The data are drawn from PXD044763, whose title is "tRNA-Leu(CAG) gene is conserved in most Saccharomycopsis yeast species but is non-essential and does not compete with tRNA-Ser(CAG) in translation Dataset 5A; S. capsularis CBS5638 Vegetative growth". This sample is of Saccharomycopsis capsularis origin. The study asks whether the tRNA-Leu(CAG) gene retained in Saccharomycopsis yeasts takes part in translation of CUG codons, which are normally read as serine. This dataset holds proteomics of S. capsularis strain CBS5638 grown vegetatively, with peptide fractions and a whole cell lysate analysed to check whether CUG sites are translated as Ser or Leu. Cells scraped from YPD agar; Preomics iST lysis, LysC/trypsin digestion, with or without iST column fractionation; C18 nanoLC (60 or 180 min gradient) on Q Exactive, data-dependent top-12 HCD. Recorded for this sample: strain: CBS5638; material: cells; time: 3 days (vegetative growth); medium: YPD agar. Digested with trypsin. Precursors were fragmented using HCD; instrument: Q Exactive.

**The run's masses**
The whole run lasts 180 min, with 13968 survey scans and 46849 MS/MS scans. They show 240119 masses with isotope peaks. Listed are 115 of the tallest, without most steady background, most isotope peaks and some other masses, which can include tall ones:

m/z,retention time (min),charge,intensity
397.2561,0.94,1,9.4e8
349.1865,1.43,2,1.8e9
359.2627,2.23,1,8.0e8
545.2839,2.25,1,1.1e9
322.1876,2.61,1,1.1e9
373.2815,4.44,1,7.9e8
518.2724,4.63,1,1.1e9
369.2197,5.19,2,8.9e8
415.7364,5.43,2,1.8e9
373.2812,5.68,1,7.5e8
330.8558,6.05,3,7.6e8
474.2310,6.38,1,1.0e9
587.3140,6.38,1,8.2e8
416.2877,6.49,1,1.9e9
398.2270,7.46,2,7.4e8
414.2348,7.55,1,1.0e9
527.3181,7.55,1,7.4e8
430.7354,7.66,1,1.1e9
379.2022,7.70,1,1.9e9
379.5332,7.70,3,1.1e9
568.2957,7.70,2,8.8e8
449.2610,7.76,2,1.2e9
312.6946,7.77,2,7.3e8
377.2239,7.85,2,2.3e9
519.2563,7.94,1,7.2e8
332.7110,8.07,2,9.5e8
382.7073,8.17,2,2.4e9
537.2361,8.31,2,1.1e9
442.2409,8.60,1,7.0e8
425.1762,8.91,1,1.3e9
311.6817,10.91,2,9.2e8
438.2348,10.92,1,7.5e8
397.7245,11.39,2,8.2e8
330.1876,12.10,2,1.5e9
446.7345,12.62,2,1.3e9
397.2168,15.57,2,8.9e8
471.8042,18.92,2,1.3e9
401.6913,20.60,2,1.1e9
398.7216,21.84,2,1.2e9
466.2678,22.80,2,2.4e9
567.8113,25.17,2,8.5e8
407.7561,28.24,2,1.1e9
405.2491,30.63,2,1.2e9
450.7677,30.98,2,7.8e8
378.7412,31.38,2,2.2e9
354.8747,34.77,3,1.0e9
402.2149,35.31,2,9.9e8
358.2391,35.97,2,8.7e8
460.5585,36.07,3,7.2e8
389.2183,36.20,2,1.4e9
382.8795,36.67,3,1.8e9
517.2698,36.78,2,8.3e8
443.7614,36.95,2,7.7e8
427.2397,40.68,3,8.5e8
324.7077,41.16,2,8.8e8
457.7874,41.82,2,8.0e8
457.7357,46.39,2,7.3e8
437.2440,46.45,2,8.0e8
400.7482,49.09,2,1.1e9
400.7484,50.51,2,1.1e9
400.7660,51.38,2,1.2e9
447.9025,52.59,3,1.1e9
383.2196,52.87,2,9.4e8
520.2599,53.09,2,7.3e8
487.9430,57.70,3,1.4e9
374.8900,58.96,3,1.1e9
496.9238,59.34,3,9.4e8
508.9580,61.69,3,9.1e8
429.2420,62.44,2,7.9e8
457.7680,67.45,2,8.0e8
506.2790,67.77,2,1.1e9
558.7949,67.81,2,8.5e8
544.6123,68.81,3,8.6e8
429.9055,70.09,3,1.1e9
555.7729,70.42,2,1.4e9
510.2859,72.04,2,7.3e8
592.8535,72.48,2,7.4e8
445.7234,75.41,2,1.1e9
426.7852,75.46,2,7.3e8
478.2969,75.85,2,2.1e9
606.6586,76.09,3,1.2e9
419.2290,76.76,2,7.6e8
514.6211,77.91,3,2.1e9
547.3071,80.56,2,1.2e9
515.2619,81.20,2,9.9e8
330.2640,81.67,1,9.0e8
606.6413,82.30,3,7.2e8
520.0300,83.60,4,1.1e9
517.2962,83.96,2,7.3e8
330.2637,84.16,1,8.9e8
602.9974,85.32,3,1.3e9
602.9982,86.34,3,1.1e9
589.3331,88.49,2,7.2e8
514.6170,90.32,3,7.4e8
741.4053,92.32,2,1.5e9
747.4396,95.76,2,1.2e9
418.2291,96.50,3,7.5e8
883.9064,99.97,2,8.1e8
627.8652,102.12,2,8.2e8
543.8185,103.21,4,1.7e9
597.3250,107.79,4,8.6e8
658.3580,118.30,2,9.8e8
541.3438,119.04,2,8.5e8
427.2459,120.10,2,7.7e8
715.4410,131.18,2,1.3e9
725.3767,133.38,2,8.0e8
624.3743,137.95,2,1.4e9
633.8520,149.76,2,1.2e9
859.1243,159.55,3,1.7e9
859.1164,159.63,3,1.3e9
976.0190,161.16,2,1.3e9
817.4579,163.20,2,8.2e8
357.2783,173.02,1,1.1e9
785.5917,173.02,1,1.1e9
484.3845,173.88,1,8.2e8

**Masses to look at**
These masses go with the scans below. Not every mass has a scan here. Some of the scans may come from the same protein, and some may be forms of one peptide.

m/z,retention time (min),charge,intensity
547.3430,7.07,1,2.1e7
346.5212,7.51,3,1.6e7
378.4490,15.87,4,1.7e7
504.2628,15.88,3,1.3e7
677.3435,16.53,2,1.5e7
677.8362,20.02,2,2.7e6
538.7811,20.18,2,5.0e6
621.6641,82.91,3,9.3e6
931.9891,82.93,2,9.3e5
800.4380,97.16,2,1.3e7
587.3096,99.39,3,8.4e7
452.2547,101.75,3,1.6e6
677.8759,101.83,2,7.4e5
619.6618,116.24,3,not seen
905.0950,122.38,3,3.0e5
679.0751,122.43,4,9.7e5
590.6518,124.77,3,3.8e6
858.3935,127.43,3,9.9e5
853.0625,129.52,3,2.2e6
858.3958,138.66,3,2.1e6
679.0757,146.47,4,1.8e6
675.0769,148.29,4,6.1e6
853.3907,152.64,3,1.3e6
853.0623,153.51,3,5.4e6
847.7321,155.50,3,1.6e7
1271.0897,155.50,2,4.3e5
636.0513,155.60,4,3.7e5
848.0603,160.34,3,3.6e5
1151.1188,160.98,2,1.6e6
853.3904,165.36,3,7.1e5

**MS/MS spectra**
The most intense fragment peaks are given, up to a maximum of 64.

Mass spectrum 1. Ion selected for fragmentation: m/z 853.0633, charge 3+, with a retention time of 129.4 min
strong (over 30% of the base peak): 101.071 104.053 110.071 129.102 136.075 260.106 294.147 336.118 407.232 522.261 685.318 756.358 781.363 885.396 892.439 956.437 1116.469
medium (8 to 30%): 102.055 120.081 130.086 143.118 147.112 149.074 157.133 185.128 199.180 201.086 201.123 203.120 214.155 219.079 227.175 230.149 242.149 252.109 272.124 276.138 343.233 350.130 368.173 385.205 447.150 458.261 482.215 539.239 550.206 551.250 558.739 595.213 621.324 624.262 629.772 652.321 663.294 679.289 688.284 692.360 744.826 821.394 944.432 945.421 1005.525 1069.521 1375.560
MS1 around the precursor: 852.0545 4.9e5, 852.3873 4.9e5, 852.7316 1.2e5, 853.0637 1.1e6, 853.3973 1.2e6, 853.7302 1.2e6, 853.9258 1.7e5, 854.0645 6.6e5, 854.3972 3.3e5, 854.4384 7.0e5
Fragment ions: 147.112: y1, 294.147: y2, 407.232: y3, 522.261: y4, 685.318: y5, 756.358: y6, 885.396: y7, 956.437: y8, 1069.521: y9, 368.173: b3, 482.215: b4, 539.239: b5, 652.321: b6, 781.363: b7, 944.432: b8, 1116.469: b10, 558.739: b10^2, 624.262: b11^2, 1375.560: b12, 688.284: b12^2, 744.826: b13^2, 129.102: y1-H2O, 130.086: y1-NH3, 230.149: y2-CH4SO, 276.138: y2-H2O, 343.233: y3-CH4SO, 458.261: y4-CH4SO, 621.324: y5-CH4SO, 692.360: y6-CH4SO, 892.439: y8-CH4SO, 1005.525: y9-CH4SO, 679.289: b12-H2O^2, 203.120: a2, 157.133: internal-IA-CO, 185.128: internal-IA, 199.180: internal-LI-CO, 201.086: internal-AE, 214.155: internal-QL-CO, 227.175: internal-LI, 242.149: internal-QL, 252.109: internal-HN, 260.106: internal-MQ, 272.124: internal-AEA, 336.118: internal-YGD, 350.130: internal-EYG, 385.205: internal-IAEA, 101.071: imm. Q, 102.055: imm. E, 104.053: imm. M, 110.071: imm. H, 136.075: imm. Y
What it could be:
1) MVHNGIEYGDMQLIAEAYDIM[Oxidation]K (0.99)
Protein: 6-phosphogluconate dehydrogenase, decarboxylating (DASC09_037920, A0AAV5QPG0, Saccharomycopsis crataegensis)

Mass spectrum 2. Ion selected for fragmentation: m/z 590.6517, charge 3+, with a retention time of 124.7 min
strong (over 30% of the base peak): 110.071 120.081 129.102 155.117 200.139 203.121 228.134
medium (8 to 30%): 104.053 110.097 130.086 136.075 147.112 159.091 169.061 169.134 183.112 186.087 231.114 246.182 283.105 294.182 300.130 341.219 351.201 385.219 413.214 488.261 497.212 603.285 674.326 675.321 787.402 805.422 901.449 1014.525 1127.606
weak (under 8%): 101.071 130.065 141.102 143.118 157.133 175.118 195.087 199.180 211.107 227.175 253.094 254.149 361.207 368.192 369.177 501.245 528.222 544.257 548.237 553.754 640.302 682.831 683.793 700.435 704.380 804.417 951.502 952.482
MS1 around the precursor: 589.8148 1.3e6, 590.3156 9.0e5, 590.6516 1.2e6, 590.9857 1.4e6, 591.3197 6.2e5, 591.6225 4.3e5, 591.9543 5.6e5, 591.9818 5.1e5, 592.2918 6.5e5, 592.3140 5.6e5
Fragment ions: 147.112: y1, 294.182: y2, 351.201: y3, 488.261: y4, 603.285: y5, 674.326: y6, 787.402: y7, 901.449: y8, 1014.525: y9, 1127.606: y10, 231.114: b2, 129.102: y1-H2O, 130.086: y1-NH3, 203.121: a2, 300.130: internal-GQN, 341.219: internal-NLI, 413.214: internal-GQNL, 101.071: imm. Q, 104.053: imm. M, 110.071: imm. H, 120.081: imm. F
What it could be:
1) VMGQNLILNIADHGFK (0.99)
Protein: 6-phosphogluconate dehydrogenase, decarboxylating (DASC09_037920, A0AAV5QPG0, Saccharomycopsis crataegensis)

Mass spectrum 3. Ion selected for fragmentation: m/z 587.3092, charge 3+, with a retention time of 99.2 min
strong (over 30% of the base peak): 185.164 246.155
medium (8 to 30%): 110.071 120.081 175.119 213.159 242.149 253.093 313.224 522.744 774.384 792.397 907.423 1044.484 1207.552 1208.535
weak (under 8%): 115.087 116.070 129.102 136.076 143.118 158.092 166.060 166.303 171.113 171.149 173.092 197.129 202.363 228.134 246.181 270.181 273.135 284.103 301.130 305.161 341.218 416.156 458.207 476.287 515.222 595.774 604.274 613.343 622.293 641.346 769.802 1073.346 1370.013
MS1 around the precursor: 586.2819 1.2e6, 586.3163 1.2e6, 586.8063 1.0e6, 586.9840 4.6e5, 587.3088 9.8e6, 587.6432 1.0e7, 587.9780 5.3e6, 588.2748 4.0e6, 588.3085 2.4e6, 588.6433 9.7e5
Fragment ions: 175.119: y1, 246.155: y2, 622.293: y5, 792.397: y7, 907.423: y8, 1044.484: y9, 522.744: y9^2, 1207.552: y10, 604.274: y10^2, 774.384: y14^2, 213.159: b2, 341.218: b4, 158.092: y1-NH3, 185.164: a2, 313.224: a4, 143.118: internal-VA-CO, 171.113: internal-VA, 228.134: internal-VAG, 242.149: internal-AGL, 253.093: internal-HD, 270.181: internal-GLV, 273.135: internal-YH-CO, 301.130: internal-YH, 416.156: internal-YHD, 515.222: internal-VYHD, 110.071: imm. H, 120.081: imm. F, 136.076: imm. Y
What it could be:
1) LVAGLVYHDGLFNDAR (0.99)
Protein: Glycerol-3-phosphate dehydrogenase (DASC09_049870, A0AAV5QS06, Saccharomycopsis crataegensis)

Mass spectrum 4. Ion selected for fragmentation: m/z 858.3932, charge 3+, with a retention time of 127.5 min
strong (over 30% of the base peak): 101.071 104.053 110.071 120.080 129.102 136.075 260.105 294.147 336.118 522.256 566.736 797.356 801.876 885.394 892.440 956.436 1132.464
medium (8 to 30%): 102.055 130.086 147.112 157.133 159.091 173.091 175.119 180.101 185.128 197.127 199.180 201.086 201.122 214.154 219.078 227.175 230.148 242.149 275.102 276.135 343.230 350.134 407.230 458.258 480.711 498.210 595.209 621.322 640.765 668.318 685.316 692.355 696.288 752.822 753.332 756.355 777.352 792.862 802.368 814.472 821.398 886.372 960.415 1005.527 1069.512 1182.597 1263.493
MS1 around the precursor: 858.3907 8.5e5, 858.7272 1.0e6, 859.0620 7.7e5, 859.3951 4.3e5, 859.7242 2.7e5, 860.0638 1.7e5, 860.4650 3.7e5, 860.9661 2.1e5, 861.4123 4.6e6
Compared with scan 1, the neutral mass is about 15.99 Da heavier. Recurring here: scan 1's y2, y3, y4, y5, y6, y7, y8 and y9. Shifted by that mass: scan 1's b4 to 498.210, b6 to 668.318, b7 to 797.356, b8 to 960.415, b10 to 1132.464.
Fragment ions: 147.112: y1, 294.147: y2, 407.230: y3, 522.256: y4, 685.316: y5, 756.355: y6, 885.394: y7, 956.436: y8, 1069.512: y9, 1182.597: y10, 498.210: b4, 668.318: b6, 797.356: b7, 960.415: b8, 480.711: b8^2, 1132.464: b10, 566.736: b10^2, 1263.493: b11, 696.288: b12^2, 752.822: b13^2, 129.102: y1-H2O, 130.086: y1-NH3, 230.148: y2-CH4SO, 276.135: y2-H2O, 343.230: y3-CH4SO, 458.258: y4-CH4SO, 621.322: y5-CH4SO, 692.355: y6-CH4SO, 821.398: y7-CH4SO, 892.440: y8-CH4SO, 157.133: internal-IA-CO, 173.091: internal-AE-CO, 185.128: internal-IA, 199.180: internal-LI-CO, 201.086: internal-AE, 214.154: internal-QL-CO, 227.175: internal-LI, 242.149: internal-QL, 260.105: internal-MQ, 336.118: internal-YGD, 350.134: internal-EYG, 101.071: imm. Q, 102.055: imm. E, 104.053: imm. M, 110.071: imm. H, 136.075: imm. Y
What it could be:
1) M[Oxidation]VHNGIEYGDMQLIAEAYDIM[Oxidation]K (0.98)
Protein: 6-phosphogluconate dehydrogenase, decarboxylating (DASC09_037920, A0AAV5QPG0, Saccharomycopsis crataegensis)

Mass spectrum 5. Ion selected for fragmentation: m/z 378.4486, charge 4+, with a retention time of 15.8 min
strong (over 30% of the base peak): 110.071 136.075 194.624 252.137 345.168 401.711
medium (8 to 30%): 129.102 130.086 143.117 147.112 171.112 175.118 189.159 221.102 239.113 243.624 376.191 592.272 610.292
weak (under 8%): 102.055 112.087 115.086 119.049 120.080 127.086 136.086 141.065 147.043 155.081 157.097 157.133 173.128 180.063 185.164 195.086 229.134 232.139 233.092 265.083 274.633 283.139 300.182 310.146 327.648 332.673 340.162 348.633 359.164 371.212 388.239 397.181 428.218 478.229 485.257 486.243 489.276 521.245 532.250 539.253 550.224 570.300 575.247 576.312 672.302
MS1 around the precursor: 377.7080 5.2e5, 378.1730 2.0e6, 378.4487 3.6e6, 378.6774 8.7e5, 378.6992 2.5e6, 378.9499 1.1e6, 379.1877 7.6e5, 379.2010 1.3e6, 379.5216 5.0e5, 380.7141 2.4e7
Fragment ions: 175.118: y1, 388.239: y3, 194.624: y3^2, 130.086: y3^3, 252.137: y4^2, 345.168: y6^2, 401.711: y7^2, 310.146: b3, 539.253: b5, 610.292: b6, 371.212: y3-NH3, 485.257: y4-H2O, 486.243: y4-NH3, 243.624: y4-NH3^2, 672.302: y6-NH3, 155.081: b2-H2O, 521.245: b5-H2O, 143.117: internal-AV-CO, 171.112: internal-AV, 221.102: internal-TH-H2O, 239.113: internal-TH, 340.162: internal-THT, 102.055: imm. E, 110.071: imm. H, 112.087: imm. R-NH3
What it could be:
1) ATHTQAVLGEN[Deamidated]GRR (0.99)
Protein: Small ribosomal subunit protein uS3 (DASC09_042380, A0AAV5QRY9, Saccharomycopsis crataegensis)

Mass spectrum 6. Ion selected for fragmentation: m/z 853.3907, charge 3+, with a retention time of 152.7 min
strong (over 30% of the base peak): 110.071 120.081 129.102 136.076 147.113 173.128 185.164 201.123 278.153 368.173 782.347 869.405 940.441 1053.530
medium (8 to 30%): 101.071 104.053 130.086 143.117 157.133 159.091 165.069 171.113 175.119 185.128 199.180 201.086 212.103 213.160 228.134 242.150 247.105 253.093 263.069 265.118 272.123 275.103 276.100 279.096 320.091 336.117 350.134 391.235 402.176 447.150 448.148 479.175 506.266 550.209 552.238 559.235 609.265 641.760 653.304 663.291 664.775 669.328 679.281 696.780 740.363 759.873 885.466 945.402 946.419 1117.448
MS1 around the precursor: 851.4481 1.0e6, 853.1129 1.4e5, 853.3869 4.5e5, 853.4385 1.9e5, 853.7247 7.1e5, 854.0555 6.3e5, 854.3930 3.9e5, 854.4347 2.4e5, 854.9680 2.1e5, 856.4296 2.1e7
Compared with scan 1, this peptide measures about 0.98 Da heavier. The peaks in common include scan 1's b3 and y1. Moved by the same mass, divided by the ion's charge: scan 1's b6 to 653.304, b7 to 782.347, b8 to 945.402, b10 to 1117.448, b10^2 to 559.235.
Fragment ions: 147.113: y1, 278.153: y2, 391.235: y3, 506.266: y4, 669.328: y5, 740.363: y6, 869.405: y7, 940.441: y8, 1053.530: y9, 368.173: b3, 653.304: b6, 782.347: b7, 945.402: b8, 1117.448: b10, 559.235: b10^2, 696.780: b12^2, 129.102: y1-H2O, 130.086: y1-NH3, 143.117: internal-GI-CO, 157.133: internal-IA-CO, 171.113: internal-GI, 185.128: internal-IA, 201.086: internal-AE, 242.150: internal-QL, 253.093: internal-HN[Deamidated], 263.069: internal-DM[Oxidation], 272.123: internal-AEA, 276.100: internal-M[Oxidation]Q, 279.096: internal-YD, 320.091: internal-GDM[Oxidation], 336.117: internal-YGD, 350.134: internal-EYG, 448.148: internal-GDM[Oxidation]Q, 479.175: internal-EAYD, 101.071: imm. Q, 104.053: imm. M, 110.071: imm. H, 136.076: imm. Y
What it could be:
1) MVHN[Deamidated]GIEYGDM[Oxidation]QLIAEAYDIMK (0.95)
Protein: 6-phosphogluconate dehydrogenase, decarboxylating (DASC09_037920, A0AAV5QPG0, Saccharomycopsis crataegensis)

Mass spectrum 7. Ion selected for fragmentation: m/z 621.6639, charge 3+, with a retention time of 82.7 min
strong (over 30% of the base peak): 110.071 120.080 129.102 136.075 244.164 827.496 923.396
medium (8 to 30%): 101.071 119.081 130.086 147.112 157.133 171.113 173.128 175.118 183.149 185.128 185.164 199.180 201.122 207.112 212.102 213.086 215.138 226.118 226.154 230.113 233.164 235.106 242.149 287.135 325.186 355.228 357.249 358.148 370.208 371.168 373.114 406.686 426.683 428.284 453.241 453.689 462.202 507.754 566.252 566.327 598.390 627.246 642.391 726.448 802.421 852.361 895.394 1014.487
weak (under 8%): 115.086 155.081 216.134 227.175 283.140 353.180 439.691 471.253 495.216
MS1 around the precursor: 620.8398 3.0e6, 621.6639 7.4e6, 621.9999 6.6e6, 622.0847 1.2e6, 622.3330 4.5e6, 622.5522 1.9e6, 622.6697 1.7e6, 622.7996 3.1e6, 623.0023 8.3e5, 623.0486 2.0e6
Fragment ions: 147.112: y1, 244.164: y2, 357.249: y3, 428.284: y4, 598.390: y6, 726.448: y7, 827.496: y8, 358.148: b3, 627.246: b6, 852.361: b8, 426.683: b8^2, 923.396: b9, 462.202: b9^2, 129.102: y1-H2O, 130.086: y1-NH3, 226.154: y2-H2O, 453.689: b9-NH3^2, 155.081: internal-GP, 157.133: internal-AI-CO, 171.113: internal-GI, 185.128: internal-AI, 212.102: internal-TQ-H2O, 213.086: internal-PD, 215.138: internal-IT, 226.118: internal-PQ, 230.113: internal-TQ, 242.149: internal-GIA, 283.140: internal-GPQ, 287.135: internal-TQG, 370.208: internal-QGIA, 495.216: internal-PDGPQ, 566.252: internal-PDGPQA, 101.071: imm. Q, 110.071: imm. H, 136.075: imm. Y
What it could be:
1) YGHPDGPQAITQGIALPK (0.99)
Protein: Protein-transporting protein (DASC09_023380, A0AAV5QJJ2, Saccharomycopsis crataegensis)

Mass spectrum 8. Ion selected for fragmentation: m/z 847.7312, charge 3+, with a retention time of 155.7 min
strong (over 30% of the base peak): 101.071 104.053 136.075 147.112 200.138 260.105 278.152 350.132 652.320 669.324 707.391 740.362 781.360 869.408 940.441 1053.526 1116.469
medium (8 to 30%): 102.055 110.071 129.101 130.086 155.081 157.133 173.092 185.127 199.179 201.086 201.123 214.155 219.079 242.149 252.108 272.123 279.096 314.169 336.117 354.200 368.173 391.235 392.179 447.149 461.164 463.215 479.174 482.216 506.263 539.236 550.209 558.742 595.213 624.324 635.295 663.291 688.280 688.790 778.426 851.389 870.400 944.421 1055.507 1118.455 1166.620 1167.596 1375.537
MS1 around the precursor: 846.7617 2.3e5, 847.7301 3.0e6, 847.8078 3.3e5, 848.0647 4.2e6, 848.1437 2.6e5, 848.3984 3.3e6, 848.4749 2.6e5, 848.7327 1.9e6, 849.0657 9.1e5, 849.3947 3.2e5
Compared with scan 1, the neutral mass is about 16.00 Da lighter. Recurring here: scan 1's b5, b6, b7, b8, b10, b10^2, b12^2 and y1. Shifted by that mass: scan 1's y2 to 278.152, y3 to 391.235, y4 to 506.263, y5 to 669.324, y6 to 740.362.
Fragment ions: 147.112: y1, 278.152: y2, 391.235: y3, 506.263: y4, 669.324: y5, 740.362: y6, 869.408: y7, 940.441: y8, 1053.526: y9, 1166.620: y10, 368.173: b3, 482.216: b4, 539.236: b5, 652.320: b6, 781.360: b7, 944.421: b8, 1116.469: b10, 558.742: b10^2, 688.280: b12^2, 129.101: y1-H2O, 130.086: y1-NH3, 851.389: y7-H2O, 635.295: b6-NH3, 624.324: a6, 157.133: internal-IA-CO, 173.092: internal-AE-CO, 185.127: internal-IA, 201.086: internal-AE, 214.155: internal-QL-CO, 242.149: internal-QL, 252.108: internal-HN, 260.105: internal-MQ, 272.123: internal-AEA, 279.096: internal-YD, 314.169: internal-IAE, 336.117: internal-YGD, 350.132: internal-EYG, 392.179: internal-YDI, 463.215: internal-GIEY, 479.174: internal-EAYD, 101.071: imm. Q, 102.055: imm. E, 104.053: imm. M, 110.071: imm. H, 136.075: imm. Y
What it could be:
1) MVHNGIEYGDMQLIAEAYDIMK (0.99)
Protein: 6-phosphogluconate dehydrogenase, decarboxylating (DASC09_037920, A0AAV5QPG0, Saccharomycopsis crataegensis)

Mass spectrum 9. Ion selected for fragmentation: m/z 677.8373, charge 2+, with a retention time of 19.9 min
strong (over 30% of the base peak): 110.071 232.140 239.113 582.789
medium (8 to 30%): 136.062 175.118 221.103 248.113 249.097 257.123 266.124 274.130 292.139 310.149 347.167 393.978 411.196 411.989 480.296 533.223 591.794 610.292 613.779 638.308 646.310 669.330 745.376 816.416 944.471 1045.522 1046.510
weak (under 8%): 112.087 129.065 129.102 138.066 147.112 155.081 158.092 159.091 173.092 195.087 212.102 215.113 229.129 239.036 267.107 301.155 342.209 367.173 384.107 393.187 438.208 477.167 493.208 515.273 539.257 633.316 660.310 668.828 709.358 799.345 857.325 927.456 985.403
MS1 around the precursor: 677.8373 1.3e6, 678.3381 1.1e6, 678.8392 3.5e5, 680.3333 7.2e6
Against scan 5, this peptide measures about 156.11 Da lighter. Recurring here: scan 5's b3, b5, b6 and y1. Moved by the same mass: that scan's y3 to 232.140 (y2 here).
Fragment ions: 175.118: y1, 232.140: y2, 347.167: y3, 533.223: y5, 646.310: y6, 745.376: y7, 816.416: y8, 944.471: y9, 1045.522: y10, 591.794: y11^2, 173.092: b2, 310.149: b3, 411.196: b4, 539.257: b5, 610.292: b6, 709.358: b7, 158.092: y1-NH3, 215.113: y2-NH3, 927.456: y9-NH3, 582.789: y11-H2O^2, 633.316: y12-H2O^2, 155.081: b2-H2O, 292.139: b3-H2O, 393.187: b4-H2O, 668.828: prec-H2O^2, 669.330: prec-NH3^2, 221.103: internal-TH-H2O, 239.113: internal-TH, 367.173: internal-HTQ, 438.208: internal-HTQA, 110.071: imm. H, 112.087: imm. R-NH3
What it could be:
1) ATHTQAVLGEN[Deamidated]GR (0.99)
Protein: Small ribosomal subunit protein uS3 (DASC09_042380, A0AAV5QRY9, Saccharomycopsis crataegensis)

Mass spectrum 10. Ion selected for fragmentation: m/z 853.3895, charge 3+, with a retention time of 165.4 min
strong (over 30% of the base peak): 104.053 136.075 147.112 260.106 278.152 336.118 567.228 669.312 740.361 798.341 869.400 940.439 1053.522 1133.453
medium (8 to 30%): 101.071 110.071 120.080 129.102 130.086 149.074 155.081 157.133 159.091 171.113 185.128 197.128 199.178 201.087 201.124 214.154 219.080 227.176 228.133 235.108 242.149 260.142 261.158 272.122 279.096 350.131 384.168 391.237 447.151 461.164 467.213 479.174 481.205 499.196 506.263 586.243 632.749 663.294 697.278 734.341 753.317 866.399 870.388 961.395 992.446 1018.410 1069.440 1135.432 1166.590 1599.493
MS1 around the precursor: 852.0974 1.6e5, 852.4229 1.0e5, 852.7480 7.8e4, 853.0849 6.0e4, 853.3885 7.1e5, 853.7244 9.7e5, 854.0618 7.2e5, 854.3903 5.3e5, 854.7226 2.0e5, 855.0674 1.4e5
Same precursor as scan 6, but 13 min later. A modification may sit on another residue here, which would move the fragments between the two sites. Recurring here: scan 6's y2, y3, y4, y5, y6, y7, y8 and y9.
Fragment ions: 147.112: y1, 278.152: y2, 391.237: y3, 506.263: y4, 669.312: y5, 740.361: y6, 869.400: y7, 940.439: y8, 1053.522: y9, 1166.590: y10, 384.168: b3, 499.196: b4, 798.341: b7, 961.395: b8, 481.205: b8^2, 1018.410: b9, 1133.453: b10, 567.228: b10^2, 632.749: b11^2, 753.317: b13^2, 129.102: y1-H2O, 130.086: y1-NH3, 260.142: y2-H2O, 734.341: b7-CH4SO, 157.133: internal-IA-CO, 171.113: internal-GI, 185.128: internal-IA, 199.178: internal-LI-CO, 201.087: internal-AE, 214.154: internal-QL-CO, 227.176: internal-LI, 235.108: internal-AY, 242.149: internal-QL, 260.106: internal-MQ, 272.122: internal-AEA, 279.096: internal-YD, 336.118: internal-YGD, 350.131: internal-EYG, 479.174: internal-EAYD, 101.071: imm. Q, 104.053: imm. M, 110.071: imm. H, 136.075: imm. Y
What it could be:
1) M[Oxidation]VHN[Deamidated]GIEYGDMQLIAEAYDIMK (0.98)
Protein: 6-phosphogluconate dehydrogenase, decarboxylating (DASC09_037920, A0AAV5QPG0, Saccharomycopsis crataegensis)

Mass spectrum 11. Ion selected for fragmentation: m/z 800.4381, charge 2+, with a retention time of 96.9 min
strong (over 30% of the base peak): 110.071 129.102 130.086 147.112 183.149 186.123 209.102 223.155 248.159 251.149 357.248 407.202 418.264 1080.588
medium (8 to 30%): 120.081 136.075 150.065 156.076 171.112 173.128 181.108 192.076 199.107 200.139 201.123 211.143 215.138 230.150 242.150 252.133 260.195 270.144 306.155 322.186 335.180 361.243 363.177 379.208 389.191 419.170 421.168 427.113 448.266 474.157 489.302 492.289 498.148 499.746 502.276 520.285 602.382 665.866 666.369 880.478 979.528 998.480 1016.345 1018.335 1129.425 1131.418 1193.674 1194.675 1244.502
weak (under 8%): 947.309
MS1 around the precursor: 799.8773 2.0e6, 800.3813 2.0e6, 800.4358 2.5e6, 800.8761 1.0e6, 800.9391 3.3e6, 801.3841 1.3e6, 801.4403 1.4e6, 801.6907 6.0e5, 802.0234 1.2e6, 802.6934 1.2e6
Fragment ions: -
What it could be: none found

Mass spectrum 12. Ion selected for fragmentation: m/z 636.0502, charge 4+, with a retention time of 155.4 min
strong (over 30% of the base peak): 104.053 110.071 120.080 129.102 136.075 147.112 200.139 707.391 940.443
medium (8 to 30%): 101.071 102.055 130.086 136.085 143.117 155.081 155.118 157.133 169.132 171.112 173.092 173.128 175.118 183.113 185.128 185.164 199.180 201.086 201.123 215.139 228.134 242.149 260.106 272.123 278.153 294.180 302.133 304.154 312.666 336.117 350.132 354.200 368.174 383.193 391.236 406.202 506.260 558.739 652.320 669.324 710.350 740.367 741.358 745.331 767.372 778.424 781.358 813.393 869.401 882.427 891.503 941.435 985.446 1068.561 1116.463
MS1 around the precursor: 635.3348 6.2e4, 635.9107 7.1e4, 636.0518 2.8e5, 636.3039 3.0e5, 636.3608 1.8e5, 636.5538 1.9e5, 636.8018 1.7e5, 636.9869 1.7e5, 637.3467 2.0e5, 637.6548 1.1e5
The same neutral mass as scan 8, at another charge and at about the same time. Shared peaks include scan 8's y1, y2, y3, y4, y5, y6, y7 and y8.
Fragment ions: 147.112: y1, 278.153: y2, 391.236: y3, 506.260: y4, 669.324: y5, 740.367: y6, 869.401: y7, 940.443: y8, 368.174: b3, 652.320: b6, 781.358: b7, 1116.463: b10, 558.739: b10^2, 129.102: y1-H2O, 130.086: y1-NH3, 272.123: internal-AEA, 336.117: internal-YGD, 350.132: internal-EYG, 101.071: imm. Q, 102.055: imm. E, 104.053: imm. M, 110.071: imm. H, 136.075: imm. Y
What it could be:
1) MVHNGIEYGDMQLIAEAYDIMK (0.99)
Protein: 6-phosphogluconate dehydrogenase, decarboxylating (DASC09_037920, A0AAV5QPG0, Saccharomycopsis crataegensis)

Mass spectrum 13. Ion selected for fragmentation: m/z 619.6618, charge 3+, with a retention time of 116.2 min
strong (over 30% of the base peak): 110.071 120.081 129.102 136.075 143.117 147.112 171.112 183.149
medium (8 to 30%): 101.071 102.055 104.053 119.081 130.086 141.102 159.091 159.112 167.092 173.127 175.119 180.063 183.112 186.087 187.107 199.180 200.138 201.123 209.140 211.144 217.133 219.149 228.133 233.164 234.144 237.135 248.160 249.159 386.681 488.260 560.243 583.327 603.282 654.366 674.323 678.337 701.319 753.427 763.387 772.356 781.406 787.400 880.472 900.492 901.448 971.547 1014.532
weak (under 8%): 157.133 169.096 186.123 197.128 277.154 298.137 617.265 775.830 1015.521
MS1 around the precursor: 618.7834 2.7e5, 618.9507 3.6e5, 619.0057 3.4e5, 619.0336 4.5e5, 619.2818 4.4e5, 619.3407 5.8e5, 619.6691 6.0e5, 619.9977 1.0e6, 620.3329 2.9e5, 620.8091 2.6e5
Against scan 2, this peptide measures about 87.03 Da heavier. The peaks in common include that scan's y1, y4, y5, y6, y7, y8 and y9.
Fragment ions: 147.112: y1, 488.260: y4, 603.282: y5, 674.323: y6, 787.400: y7, 901.448: y8, 1014.532: y9, 171.112: b2, 617.265: b6, 129.102: y1-H2O, 130.086: y1-NH3, 277.154: y2-NH3, 143.117: a2, 101.071: imm. Q, 104.053: imm. M, 110.071: imm. H, 120.081: imm. F
What it could be:
1) AVM[Oxidation]GQNLILNIADHGFK (0.99)
Protein: 6-phosphogluconate dehydrogenase, decarboxylating (DASC09_037920, A0AAV5QPG0, Saccharomycopsis crataegensis)

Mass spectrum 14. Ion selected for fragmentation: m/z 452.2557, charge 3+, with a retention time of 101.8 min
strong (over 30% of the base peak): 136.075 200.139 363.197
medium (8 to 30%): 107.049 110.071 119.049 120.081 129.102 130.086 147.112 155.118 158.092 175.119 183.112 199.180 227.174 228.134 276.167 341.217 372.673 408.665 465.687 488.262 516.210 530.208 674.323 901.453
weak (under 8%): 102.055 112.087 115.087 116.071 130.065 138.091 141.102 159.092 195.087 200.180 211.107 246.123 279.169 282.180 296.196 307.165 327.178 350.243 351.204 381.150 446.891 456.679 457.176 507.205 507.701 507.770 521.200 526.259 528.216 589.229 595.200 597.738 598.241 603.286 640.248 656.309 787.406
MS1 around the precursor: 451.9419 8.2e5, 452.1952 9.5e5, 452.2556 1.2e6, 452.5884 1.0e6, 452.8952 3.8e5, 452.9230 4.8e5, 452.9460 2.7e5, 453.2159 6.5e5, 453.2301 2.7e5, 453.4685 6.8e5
Relative to scan 2, this peptide measures about 415.19 Da lighter. The peaks in common include that scan's y1, y3, y4, y5, y6, y7 and y8.
Fragment ions: 147.112: y1, 351.204: y3, 488.262: y4, 603.286: y5, 674.323: y6, 787.406: y7, 901.453: y8, 507.770: y9^2, 228.134: b2, 341.217: b3, 129.102: y1-H2O, 130.086: y1-NH3, 656.309: y6-H2O, 211.107: b2-NH3, 200.139: a2, 381.150: internal-ADHG, 110.071: imm. H, 120.081: imm. F
What it could be:
1) NLILNIADHGFK (0.99)
Protein: 6-phosphogluconate dehydrogenase, decarboxylating (DASC09_037920, A0AAV5QPG0, Saccharomycopsis crataegensis)

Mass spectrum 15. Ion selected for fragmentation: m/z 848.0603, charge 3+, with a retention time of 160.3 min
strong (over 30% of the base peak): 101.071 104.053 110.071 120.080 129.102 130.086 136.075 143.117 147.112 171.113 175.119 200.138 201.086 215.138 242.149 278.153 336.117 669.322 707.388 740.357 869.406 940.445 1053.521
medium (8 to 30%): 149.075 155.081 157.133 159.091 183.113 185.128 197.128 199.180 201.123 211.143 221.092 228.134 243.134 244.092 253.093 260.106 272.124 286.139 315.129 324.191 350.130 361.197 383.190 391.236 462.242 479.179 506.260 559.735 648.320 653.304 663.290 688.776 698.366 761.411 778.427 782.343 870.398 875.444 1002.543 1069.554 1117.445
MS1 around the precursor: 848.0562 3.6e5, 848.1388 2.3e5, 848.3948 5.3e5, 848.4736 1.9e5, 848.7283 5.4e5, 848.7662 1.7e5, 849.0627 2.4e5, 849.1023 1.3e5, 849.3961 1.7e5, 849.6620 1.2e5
Compared with scan 8, this peptide measures about 0.99 Da heavier. Recurring here: scan 8's y2, y3, y4, y5, y6, y7, y8 and y9. Shifted by that mass, divided by the ion's charge: scan 8's b6 to 653.304, b7 to 782.343, b10 to 1117.445, b12^2 to 688.776.
Fragment ions: 147.112: y1, 278.153: y2, 391.236: y3, 506.260: y4, 669.322: y5, 740.357: y6, 869.406: y7, 940.445: y8, 1053.521: y9, 653.304: b6, 782.343: b7, 1117.445: b10, 688.776: b12^2, 129.102: y1-H2O, 130.086: y1-NH3, 272.124: internal-AEA, 286.139: internal-N[Deamidated]GI, 336.117: internal-YGD, 350.130: internal-EYG, 101.071: imm. Q, 104.053: imm. M, 110.071: imm. H, 136.075: imm. Y
What it could be:
1) MVHN[Deamidated]GIEYGDMQLIAEAYDIMK (0.90)
Protein: 6-phosphogluconate dehydrogenase, decarboxylating (DASC09_037920, A0AAV5QPG0, Saccharomycopsis crataegensis)

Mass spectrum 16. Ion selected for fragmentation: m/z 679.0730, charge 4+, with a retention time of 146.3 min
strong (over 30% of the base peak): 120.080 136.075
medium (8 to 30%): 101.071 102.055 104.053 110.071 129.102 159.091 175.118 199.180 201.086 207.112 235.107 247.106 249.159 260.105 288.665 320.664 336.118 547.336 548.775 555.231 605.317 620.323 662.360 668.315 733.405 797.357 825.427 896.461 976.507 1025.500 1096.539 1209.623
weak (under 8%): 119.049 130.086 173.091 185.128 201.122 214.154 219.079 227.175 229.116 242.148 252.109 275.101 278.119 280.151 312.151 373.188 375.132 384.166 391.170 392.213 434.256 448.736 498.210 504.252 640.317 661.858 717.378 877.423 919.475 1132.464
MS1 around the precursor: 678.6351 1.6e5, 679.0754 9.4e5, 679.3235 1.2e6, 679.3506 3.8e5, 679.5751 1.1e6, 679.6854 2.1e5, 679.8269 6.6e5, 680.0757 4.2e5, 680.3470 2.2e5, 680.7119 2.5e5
Relative to scan 4, this peptide measures about 140.11 Da heavier. Shared peaks include that scan's b4, b6, b7 and b10. Moved by the same mass: scan 4's y2 to 434.256 (y3 here), y3 to 547.336 (y4 here), y4 to 662.360 (y5 here), y5 to 825.427 (y6 here), y6 to 896.461 (y7 here).
Fragment ions: 175.118: y1, 434.256: y3, 547.336: y4, 662.360: y5, 825.427: y6, 896.461: y7, 448.736: y7^2, 1025.500: y8, 1096.539: y9, 548.775: y9^2, 1209.623: y10, 605.317: y10^2, 661.858: y11^2, 877.423: y15^2, 247.106: b2, 384.166: b3, 498.210: b4, 555.231: b5, 278.119: b5^2, 668.315: b6, 797.357: b7, 1132.464: b10, 504.252: y8-H2O^2, 717.378: y12-NH3^2, 640.317: a6, 173.091: internal-AE-CO, 185.128: internal-IA, 199.180: internal-LI-CO, 201.086: internal-AE, 201.122: internal-DI-CO, 207.112: internal-AY-CO, 214.154: internal-QL-CO, 227.175: internal-LI, 229.116: internal-DI, 235.107: internal-AY, 242.148: internal-QL, 252.109: internal-HN, 260.105: internal-MQ, 336.118: internal-YGD, 373.188: internal-MQL, 375.132: internal-DMQ, 101.071: imm. Q, 102.055: imm. E, 104.053: imm. M, 110.071: imm. H, 136.075: imm. Y
What it could be:
1) M[Oxidation]VHNGIEYGDMQLIAEAYDIMKR (0.99)
Protein: 6-phosphogluconate dehydrogenase, decarboxylating (DASC09_037920, A0AAV5QPG0, Saccharomycopsis crataegensis)

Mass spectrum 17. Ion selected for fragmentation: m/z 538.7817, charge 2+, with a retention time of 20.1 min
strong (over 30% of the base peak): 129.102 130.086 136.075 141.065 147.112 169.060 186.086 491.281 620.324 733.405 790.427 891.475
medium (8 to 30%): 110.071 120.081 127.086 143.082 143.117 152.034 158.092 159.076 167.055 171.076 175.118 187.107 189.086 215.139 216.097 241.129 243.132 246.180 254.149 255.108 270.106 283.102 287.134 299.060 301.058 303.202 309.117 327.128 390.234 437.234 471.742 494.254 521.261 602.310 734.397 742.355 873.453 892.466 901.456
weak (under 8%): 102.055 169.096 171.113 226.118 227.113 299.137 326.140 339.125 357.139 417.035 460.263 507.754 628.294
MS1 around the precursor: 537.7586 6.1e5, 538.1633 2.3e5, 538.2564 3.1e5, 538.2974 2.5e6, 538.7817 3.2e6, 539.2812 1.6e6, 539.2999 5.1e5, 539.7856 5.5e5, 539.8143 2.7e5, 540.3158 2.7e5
Fragment ions: 147.112: y1, 246.180: y2, 303.202: y3, 390.234: y4, 620.324: y6, 733.405: y7, 790.427: y8, 891.475: y9, 186.086: b2, 287.134: b3, 129.102: y1-H2O, 130.086: y1-NH3, 602.310: y6-H2O, 437.234: y9-H2O^2, 494.254: y10-H2O^2, 169.060: b2-NH3, 270.106: b3-NH3, 327.128: b4-NH3, 158.092: a2, 141.065: internal-TG-H2O, 143.117: internal-GI-CO, 159.076: internal-TG, 171.113: internal-GI, 216.097: internal-NT
What it could be:
1) ANTGIE[Methyl]SSGVK (0.30)
Protein: Probable electron transfer flavoprotein subunit beta (DASC09_046680, A0AAV5QRD1, Saccharomycopsis crataegensis), if the peptide is right

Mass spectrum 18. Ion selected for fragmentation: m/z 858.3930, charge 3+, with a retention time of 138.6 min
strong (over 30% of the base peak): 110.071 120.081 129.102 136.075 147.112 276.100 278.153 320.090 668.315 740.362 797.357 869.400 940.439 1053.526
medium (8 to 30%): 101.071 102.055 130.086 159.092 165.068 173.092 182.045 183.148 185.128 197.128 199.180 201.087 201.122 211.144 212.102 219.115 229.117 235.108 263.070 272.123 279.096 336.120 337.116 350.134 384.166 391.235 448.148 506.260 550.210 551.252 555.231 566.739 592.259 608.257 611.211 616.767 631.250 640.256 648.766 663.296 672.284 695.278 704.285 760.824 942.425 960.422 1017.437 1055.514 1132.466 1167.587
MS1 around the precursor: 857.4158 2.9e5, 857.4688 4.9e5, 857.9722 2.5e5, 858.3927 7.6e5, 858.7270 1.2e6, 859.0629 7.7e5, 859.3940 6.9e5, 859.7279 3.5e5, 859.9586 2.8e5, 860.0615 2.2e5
The same precursor as scan 4, but 11 min later. A modification may sit on another residue here, which would move the fragments between the two sites. The peaks in common include scan 4's b6, b7, b8, b10, b10^2 and y1.
Fragment ions: 147.112: y1, 278.153: y2, 391.235: y3, 506.260: y4, 740.362: y6, 869.400: y7, 940.439: y8, 1053.526: y9, 384.166: b3, 555.231: b5, 668.315: b6, 797.357: b7, 960.422: b8, 1017.437: b9, 1132.466: b10, 566.739: b10^2, 640.256: b11^2, 704.285: b12^2, 760.824: b13^2, 129.102: y1-H2O, 130.086: y1-NH3, 631.250: b11-H2O^2, 695.278: b12-H2O^2, 219.115: a2, 173.092: internal-AE-CO, 185.128: internal-IA, 201.087: internal-AE, 201.122: internal-DI-CO, 229.117: internal-DI, 235.108: internal-AY, 263.070: internal-DM[Oxidation], 272.123: internal-AEA, 276.100: internal-M[Oxidation]Q, 279.096: internal-YD, 320.090: internal-GDM[Oxidation], 350.134: internal-EYG, 448.148: internal-GDM[Oxidation]Q, 101.071: imm. Q, 102.055: imm. E, 110.071: imm. H, 136.075: imm. Y
What it could be:
1) M[Oxidation]VHNGIEYGDM[Oxidation]QLIAEAYDIMK (0.99)
Protein: 6-phosphogluconate dehydrogenase, decarboxylating (DASC09_037920, A0AAV5QPG0, Saccharomycopsis crataegensis)

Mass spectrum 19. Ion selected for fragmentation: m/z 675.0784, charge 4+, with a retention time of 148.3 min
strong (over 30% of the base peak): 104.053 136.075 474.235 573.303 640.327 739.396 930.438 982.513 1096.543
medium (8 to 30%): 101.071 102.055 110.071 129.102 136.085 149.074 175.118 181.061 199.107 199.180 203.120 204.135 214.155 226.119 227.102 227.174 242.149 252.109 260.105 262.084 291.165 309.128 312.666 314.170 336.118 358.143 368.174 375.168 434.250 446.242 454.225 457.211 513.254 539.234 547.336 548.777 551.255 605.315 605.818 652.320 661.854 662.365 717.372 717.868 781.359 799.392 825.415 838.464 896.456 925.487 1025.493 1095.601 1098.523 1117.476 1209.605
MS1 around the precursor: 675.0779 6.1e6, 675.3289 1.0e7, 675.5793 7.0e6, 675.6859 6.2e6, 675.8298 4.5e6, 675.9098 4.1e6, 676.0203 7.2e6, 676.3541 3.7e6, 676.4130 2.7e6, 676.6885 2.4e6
Against scan 16, the neutral mass is about 15.98 Da lighter. Recurring here: scan 16's y6, y7, y8, y9, y9^2, y10, y10^2 and y11^2.
Fragment ions: 175.118: y1, 434.250: y3, 547.336: y4, 662.365: y5, 825.415: y6, 896.456: y7, 1025.493: y8, 513.254: y8^2, 1096.543: y9, 548.777: y9^2, 1209.605: y10, 605.315: y10^2, 661.854: y11^2, 368.174: b3, 539.234: b5, 652.320: b6, 781.359: b7, 717.372: y12-NH3^2, 203.120: a2, 309.128: internal-HNG, 314.170: internal-IAE, 336.118: internal-YGD, 101.071: imm. Q, 102.055: imm. E, 104.053: imm. M, 110.071: imm. H, 136.075: imm. Y, 605.818: y10^2 13C, 717.868: y12-NH3^2 13C
What it could be:
1) MVHNGIEYGDMQLIAEAYDIMKR (0.99)
Protein: 6-phosphogluconate dehydrogenase, decarboxylating (DASC09_037920, A0AAV5QPG0, Saccharomycopsis crataegensis)

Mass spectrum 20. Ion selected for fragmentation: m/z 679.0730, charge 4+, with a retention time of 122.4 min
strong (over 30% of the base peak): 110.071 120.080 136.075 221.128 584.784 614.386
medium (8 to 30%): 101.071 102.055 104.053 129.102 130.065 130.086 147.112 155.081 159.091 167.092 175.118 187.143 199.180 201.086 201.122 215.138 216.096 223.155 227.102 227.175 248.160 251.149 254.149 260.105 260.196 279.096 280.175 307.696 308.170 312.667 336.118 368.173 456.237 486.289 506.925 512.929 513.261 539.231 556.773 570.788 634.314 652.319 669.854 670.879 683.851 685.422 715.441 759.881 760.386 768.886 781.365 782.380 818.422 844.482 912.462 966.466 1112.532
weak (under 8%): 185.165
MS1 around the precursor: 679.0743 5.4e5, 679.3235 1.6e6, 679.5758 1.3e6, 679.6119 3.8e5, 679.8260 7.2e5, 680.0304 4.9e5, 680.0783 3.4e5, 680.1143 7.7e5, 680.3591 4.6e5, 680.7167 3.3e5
Relative to scan 19, the neutral mass is about 15.98 Da heavier. Shared peaks include scan 19's b3, b5, b6, b7 and y1. Shifted by that mass, divided by the ion's charge: scan 19's y9 to 1112.532, y9^2 to 556.773, y11^2 to 669.854.
Fragment ions: 175.118: y1, 912.462: y7, 1112.532: y9, 556.773: y9^2, 669.854: y11^2, 368.173: b3, 539.231: b5, 652.319: b6, 781.365: b7, 634.314: b6-H2O, 336.118: internal-YGD, 101.071: imm. Q, 102.055: imm. E, 104.053: imm. M, 110.071: imm. H, 136.075: imm. Y
What it could be:
1) MVHNGIEYGDMQLIAEAYDIM[Oxidation]KR (0.90)
Protein: 6-phosphogluconate dehydrogenase, decarboxylating (DASC09_037920, A0AAV5QPG0, Saccharomycopsis crataegensis)

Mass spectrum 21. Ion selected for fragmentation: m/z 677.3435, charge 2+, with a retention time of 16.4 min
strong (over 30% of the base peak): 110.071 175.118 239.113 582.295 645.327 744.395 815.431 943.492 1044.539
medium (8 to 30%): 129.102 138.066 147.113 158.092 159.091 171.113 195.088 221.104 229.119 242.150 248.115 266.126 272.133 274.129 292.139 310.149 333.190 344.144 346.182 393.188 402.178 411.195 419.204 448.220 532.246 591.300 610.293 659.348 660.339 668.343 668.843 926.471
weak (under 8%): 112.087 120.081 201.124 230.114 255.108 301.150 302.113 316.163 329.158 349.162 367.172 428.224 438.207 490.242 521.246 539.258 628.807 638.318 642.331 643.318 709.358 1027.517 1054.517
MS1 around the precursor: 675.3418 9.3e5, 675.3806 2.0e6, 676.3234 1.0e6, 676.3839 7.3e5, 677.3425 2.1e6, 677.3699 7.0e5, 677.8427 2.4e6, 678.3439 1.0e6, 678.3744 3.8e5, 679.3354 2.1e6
Relative to scan 9, the neutral mass is about 0.99 Da lighter. The peaks in common include scan 9's b3, b4, b5, b6, b7 and y1. Moved by the same mass: that scan's y3 to 346.182, y5 to 532.246, y6 to 645.327, y7 to 744.395, y8 to 815.431.
Fragment ions: 175.118: y1, 346.182: y3, 532.246: y5, 645.327: y6, 744.395: y7, 815.431: y8, 943.492: y9, 1044.539: y10, 591.300: y11^2, 310.149: b3, 411.195: b4, 539.258: b5, 610.293: b6, 709.358: b7, 158.092: y1-NH3, 329.158: y3-NH3, 926.471: y9-NH3, 1027.517: y10-NH3, 582.295: y11-H2O^2, 292.139: b3-H2O, 393.188: b4-H2O, 521.246: b5-H2O, 668.343: prec-H2O^2, 171.113: internal-AV, 221.104: internal-TH-H2O, 230.114: internal-TQ, 239.113: internal-TH, 301.150: internal-TQA, 349.162: internal-HTQ-H2O, 367.172: internal-HTQ, 438.207: internal-HTQA, 110.071: imm. H, 112.087: imm. R-NH3, 668.843: prec-H2O^2 13C
What it could be:
1) ATHTQAVLGENGR (0.99)
Protein: Small ribosomal subunit protein uS3 (DASC09_042380, A0AAV5QRY9, Saccharomycopsis crataegensis)

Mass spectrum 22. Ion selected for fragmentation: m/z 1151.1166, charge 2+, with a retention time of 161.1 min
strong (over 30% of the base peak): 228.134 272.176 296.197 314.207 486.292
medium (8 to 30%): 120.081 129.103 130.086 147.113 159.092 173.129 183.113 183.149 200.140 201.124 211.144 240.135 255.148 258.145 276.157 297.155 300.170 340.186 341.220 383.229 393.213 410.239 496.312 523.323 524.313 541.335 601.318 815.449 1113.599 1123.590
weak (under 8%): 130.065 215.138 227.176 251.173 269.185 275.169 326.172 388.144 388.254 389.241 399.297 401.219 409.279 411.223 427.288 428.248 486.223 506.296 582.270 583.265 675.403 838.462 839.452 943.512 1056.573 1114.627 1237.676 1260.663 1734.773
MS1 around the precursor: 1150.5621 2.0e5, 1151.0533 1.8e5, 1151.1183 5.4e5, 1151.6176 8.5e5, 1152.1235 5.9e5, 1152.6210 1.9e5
Fragment ions: 147.113: y1, 276.157: y2, 389.241: y3, 486.292: y4, 601.318: y5, 815.449: y7, 943.512: y8, 1113.599: y10, 1260.663: y11, 201.124: b2, 314.207: b3, 427.288: b4, 541.335: b5, 129.103: y1-H2O, 130.086: y1-NH3, 258.145: y2-H2O, 183.113: b2-H2O, 296.197: b3-H2O, 409.279: b4-H2O, 523.323: b5-H2O, 524.313: b5-NH3, 838.462: b8-H2O, 839.452: b8-NH3, 173.129: a2, 399.297: a4, 183.149: internal-PI-CO, 200.140: internal-LN-CO, 211.144: internal-PI, 215.138: internal-TI, 227.176: internal-IL, 228.134: internal-LN, 326.172: internal-IDP, 340.186: internal-PIE, 341.220: internal-ILN, 388.144: internal-SDNA, 428.248: internal-SILN, 120.081: imm. F
What it could be:
1) LSILNLSDNAFGLQTIDPIEK (0.99)
Protein: GTPase-activating protein (DASC09_028610, A0AAV5QLS3, Saccharomycopsis crataegensis)

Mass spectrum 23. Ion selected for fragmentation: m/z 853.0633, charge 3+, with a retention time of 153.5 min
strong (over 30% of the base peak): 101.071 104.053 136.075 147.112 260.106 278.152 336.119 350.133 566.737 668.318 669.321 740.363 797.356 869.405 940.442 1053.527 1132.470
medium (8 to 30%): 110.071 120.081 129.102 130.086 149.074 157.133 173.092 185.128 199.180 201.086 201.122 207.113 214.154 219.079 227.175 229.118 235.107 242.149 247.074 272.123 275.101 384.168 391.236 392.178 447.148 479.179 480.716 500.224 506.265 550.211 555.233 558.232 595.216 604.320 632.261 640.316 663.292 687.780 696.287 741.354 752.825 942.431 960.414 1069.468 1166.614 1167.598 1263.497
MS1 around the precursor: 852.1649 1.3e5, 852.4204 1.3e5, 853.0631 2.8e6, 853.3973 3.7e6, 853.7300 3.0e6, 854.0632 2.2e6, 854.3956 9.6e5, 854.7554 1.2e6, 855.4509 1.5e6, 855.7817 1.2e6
Against scan 18, this peptide measures about 15.99 Da lighter. Recurring here: scan 18's y1, y2, y3, y4, y6, y7, y8 and y9. Moved by the same mass, divided by the ion's charge: scan 18's b11^2 to 632.261, b12^2 to 696.287, b13^2 to 752.825.
Fragment ions: 147.112: y1, 278.152: y2, 391.236: y3, 506.265: y4, 669.321: y5, 740.363: y6, 869.405: y7, 940.442: y8, 1053.527: y9, 1166.614: y10, 384.168: b3, 555.233: b5, 668.318: b6, 797.356: b7, 960.414: b8, 480.716: b8^2, 1132.470: b10, 566.737: b10^2, 1263.497: b11, 632.261: b11^2, 696.287: b12^2, 752.825: b13^2, 129.102: y1-H2O, 130.086: y1-NH3, 604.320: b6-CH4SO, 500.224: b9-H2O^2, 558.232: b10-NH3^2, 687.780: b12-NH3^2, 157.133: internal-IA-CO, 173.092: internal-AE-CO, 185.128: internal-IA, 199.180: internal-LI-CO, 201.086: internal-AE, 201.122: internal-DI-CO, 207.113: internal-AY-CO, 214.154: internal-QL-CO, 219.079: internal-DM-CO, 227.175: internal-LI, 229.118: internal-DI, 235.107: internal-AY, 242.149: internal-QL, 247.074: internal-DM, 260.106: internal-MQ, 272.123: internal-AEA, 336.119: internal-YGD, 350.133: internal-EYG, 392.178: internal-YDI, 479.179: internal-EAYD, 101.071: imm. Q, 104.053: imm. M, 110.071: imm. H, 136.075: imm. Y
What it could be:
1) M[Oxidation]VHNGIEYGDMQLIAEAYDIMK (0.98)
Protein: 6-phosphogluconate dehydrogenase, decarboxylating (DASC09_037920, A0AAV5QPG0, Saccharomycopsis crataegensis)

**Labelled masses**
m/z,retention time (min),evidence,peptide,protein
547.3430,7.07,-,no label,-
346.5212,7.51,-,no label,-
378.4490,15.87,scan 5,ATHTQAVLGEN[Deamidated]GRR,Small ribosomal subunit protein uS3 (A0AAV5QRY9)
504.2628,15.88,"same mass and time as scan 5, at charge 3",ATHTQAVLGEN[Deamidated]GRR,Small ribosomal subunit protein uS3 (A0AAV5QRY9)
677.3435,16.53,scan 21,ATHTQAVLGENGR,Small ribosomal subunit protein uS3 (A0AAV5QRY9)
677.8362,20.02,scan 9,ATHTQAVLGEN[Deamidated]GR,Small ribosomal subunit protein uS3 (A0AAV5QRY9)
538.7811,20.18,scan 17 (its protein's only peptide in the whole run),ANTGIE[Methyl]SSGVK (only a guess),"Probable electron transfer flavoprotein subunit beta (A0AAV5QRD1), if the peptide is right (rests on one peptide)"
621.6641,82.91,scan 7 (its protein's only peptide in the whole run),YGHPDGPQAITQGIALPK,Protein-transporting protein (A0AAV5QJJ2) (rests on one peptide)
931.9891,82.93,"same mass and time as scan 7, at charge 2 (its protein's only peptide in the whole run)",YGHPDGPQAITQGIALPK,Protein-transporting protein (A0AAV5QJJ2) (rests on one peptide)
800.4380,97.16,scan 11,no label,-
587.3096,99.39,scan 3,LVAGLVYHDGLFNDAR,Glycerol-3-phosphate dehydrogenase (A0AAV5QS06)
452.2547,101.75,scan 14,NLILNIADHGFK,"6-phosphogluconate dehydrogenase, decarboxylating (A0AAV5QPG0)"
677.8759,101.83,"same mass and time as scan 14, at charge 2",NLILNIADHGFK,"6-phosphogluconate dehydrogenase, decarboxylating (A0AAV5QPG0)"
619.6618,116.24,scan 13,AVM[Oxidation]GQNLILNIADHGFK,"6-phosphogluconate dehydrogenase, decarboxylating (A0AAV5QPG0)"
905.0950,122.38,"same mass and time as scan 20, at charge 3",MVHNGIEYGDMQLIAEAYDIM[Oxidation]KR,"6-phosphogluconate dehydrogenase, decarboxylating (A0AAV5QPG0)"
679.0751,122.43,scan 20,MVHNGIEYGDMQLIAEAYDIM[Oxidation]KR,"6-phosphogluconate dehydrogenase, decarboxylating (A0AAV5QPG0)"
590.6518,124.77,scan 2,VMGQNLILNIADHGFK,"6-phosphogluconate dehydrogenase, decarboxylating (A0AAV5QPG0)"
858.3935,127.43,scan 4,M[Oxidation]VHNGIEYGDMQLIAEAYDIM[Oxidation]K,"6-phosphogluconate dehydrogenase, decarboxylating (A0AAV5QPG0)"
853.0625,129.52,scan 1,MVHNGIEYGDMQLIAEAYDIM[Oxidation]K,"6-phosphogluconate dehydrogenase, decarboxylating (A0AAV5QPG0)"
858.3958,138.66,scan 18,M[Oxidation]VHNGIEYGDM[Oxidation]QLIAEAYDIMK,"6-phosphogluconate dehydrogenase, decarboxylating (A0AAV5QPG0)"
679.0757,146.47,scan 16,M[Oxidation]VHNGIEYGDMQLIAEAYDIMKR,"6-phosphogluconate dehydrogenase, decarboxylating (A0AAV5QPG0)"
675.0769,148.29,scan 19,MVHNGIEYGDMQLIAEAYDIMKR,"6-phosphogluconate dehydrogenase, decarboxylating (A0AAV5QPG0)"
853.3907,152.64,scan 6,MVHN[Deamidated]GIEYGDM[Oxidation]QLIAEAYDIMK,"6-phosphogluconate dehydrogenase, decarboxylating (A0AAV5QPG0)"
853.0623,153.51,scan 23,M[Oxidation]VHNGIEYGDMQLIAEAYDIMK,"6-phosphogluconate dehydrogenase, decarboxylating (A0AAV5QPG0)"
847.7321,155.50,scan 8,MVHNGIEYGDMQLIAEAYDIMK,"6-phosphogluconate dehydrogenase, decarboxylating (A0AAV5QPG0)"
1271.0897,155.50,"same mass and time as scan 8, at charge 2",MVHNGIEYGDMQLIAEAYDIMK,"6-phosphogluconate dehydrogenase, decarboxylating (A0AAV5QPG0)"
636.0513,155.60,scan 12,MVHNGIEYGDMQLIAEAYDIMK,"6-phosphogluconate dehydrogenase, decarboxylating (A0AAV5QPG0)"
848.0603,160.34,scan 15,MVHN[Deamidated]GIEYGDMQLIAEAYDIMK,"6-phosphogluconate dehydrogenase, decarboxylating (A0AAV5QPG0)"
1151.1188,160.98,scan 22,LSILNLSDNAFGLQTIDPIEK,GTPase-activating protein (A0AAV5QLS3)
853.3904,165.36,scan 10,M[Oxidation]VHN[Deamidated]GIEYGDMQLIAEAYDIMK,"6-phosphogluconate dehydrogenase, decarboxylating (A0AAV5QPG0)"

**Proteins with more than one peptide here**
- Scans 1, 2, 4, 6, 8, 10, 12, 13, 14, 15, 16, 18, 19, 20 and 23: 5 peptides of 6-phosphogluconate dehydrogenase, decarboxylating (DASC09_037920, A0AAV5QPG0, Saccharomycopsis crataegensis). These scans cover residues 13-29 and 186-208 of its 492 residues.
- Scans 5, 9 and 21: 2 peptides of Small ribosomal subunit protein uS3 (DASC09_042380, A0AAV5QRY9, Saccharomycopsis crataegensis). These scans cover residues 52-65 of its 242 residues.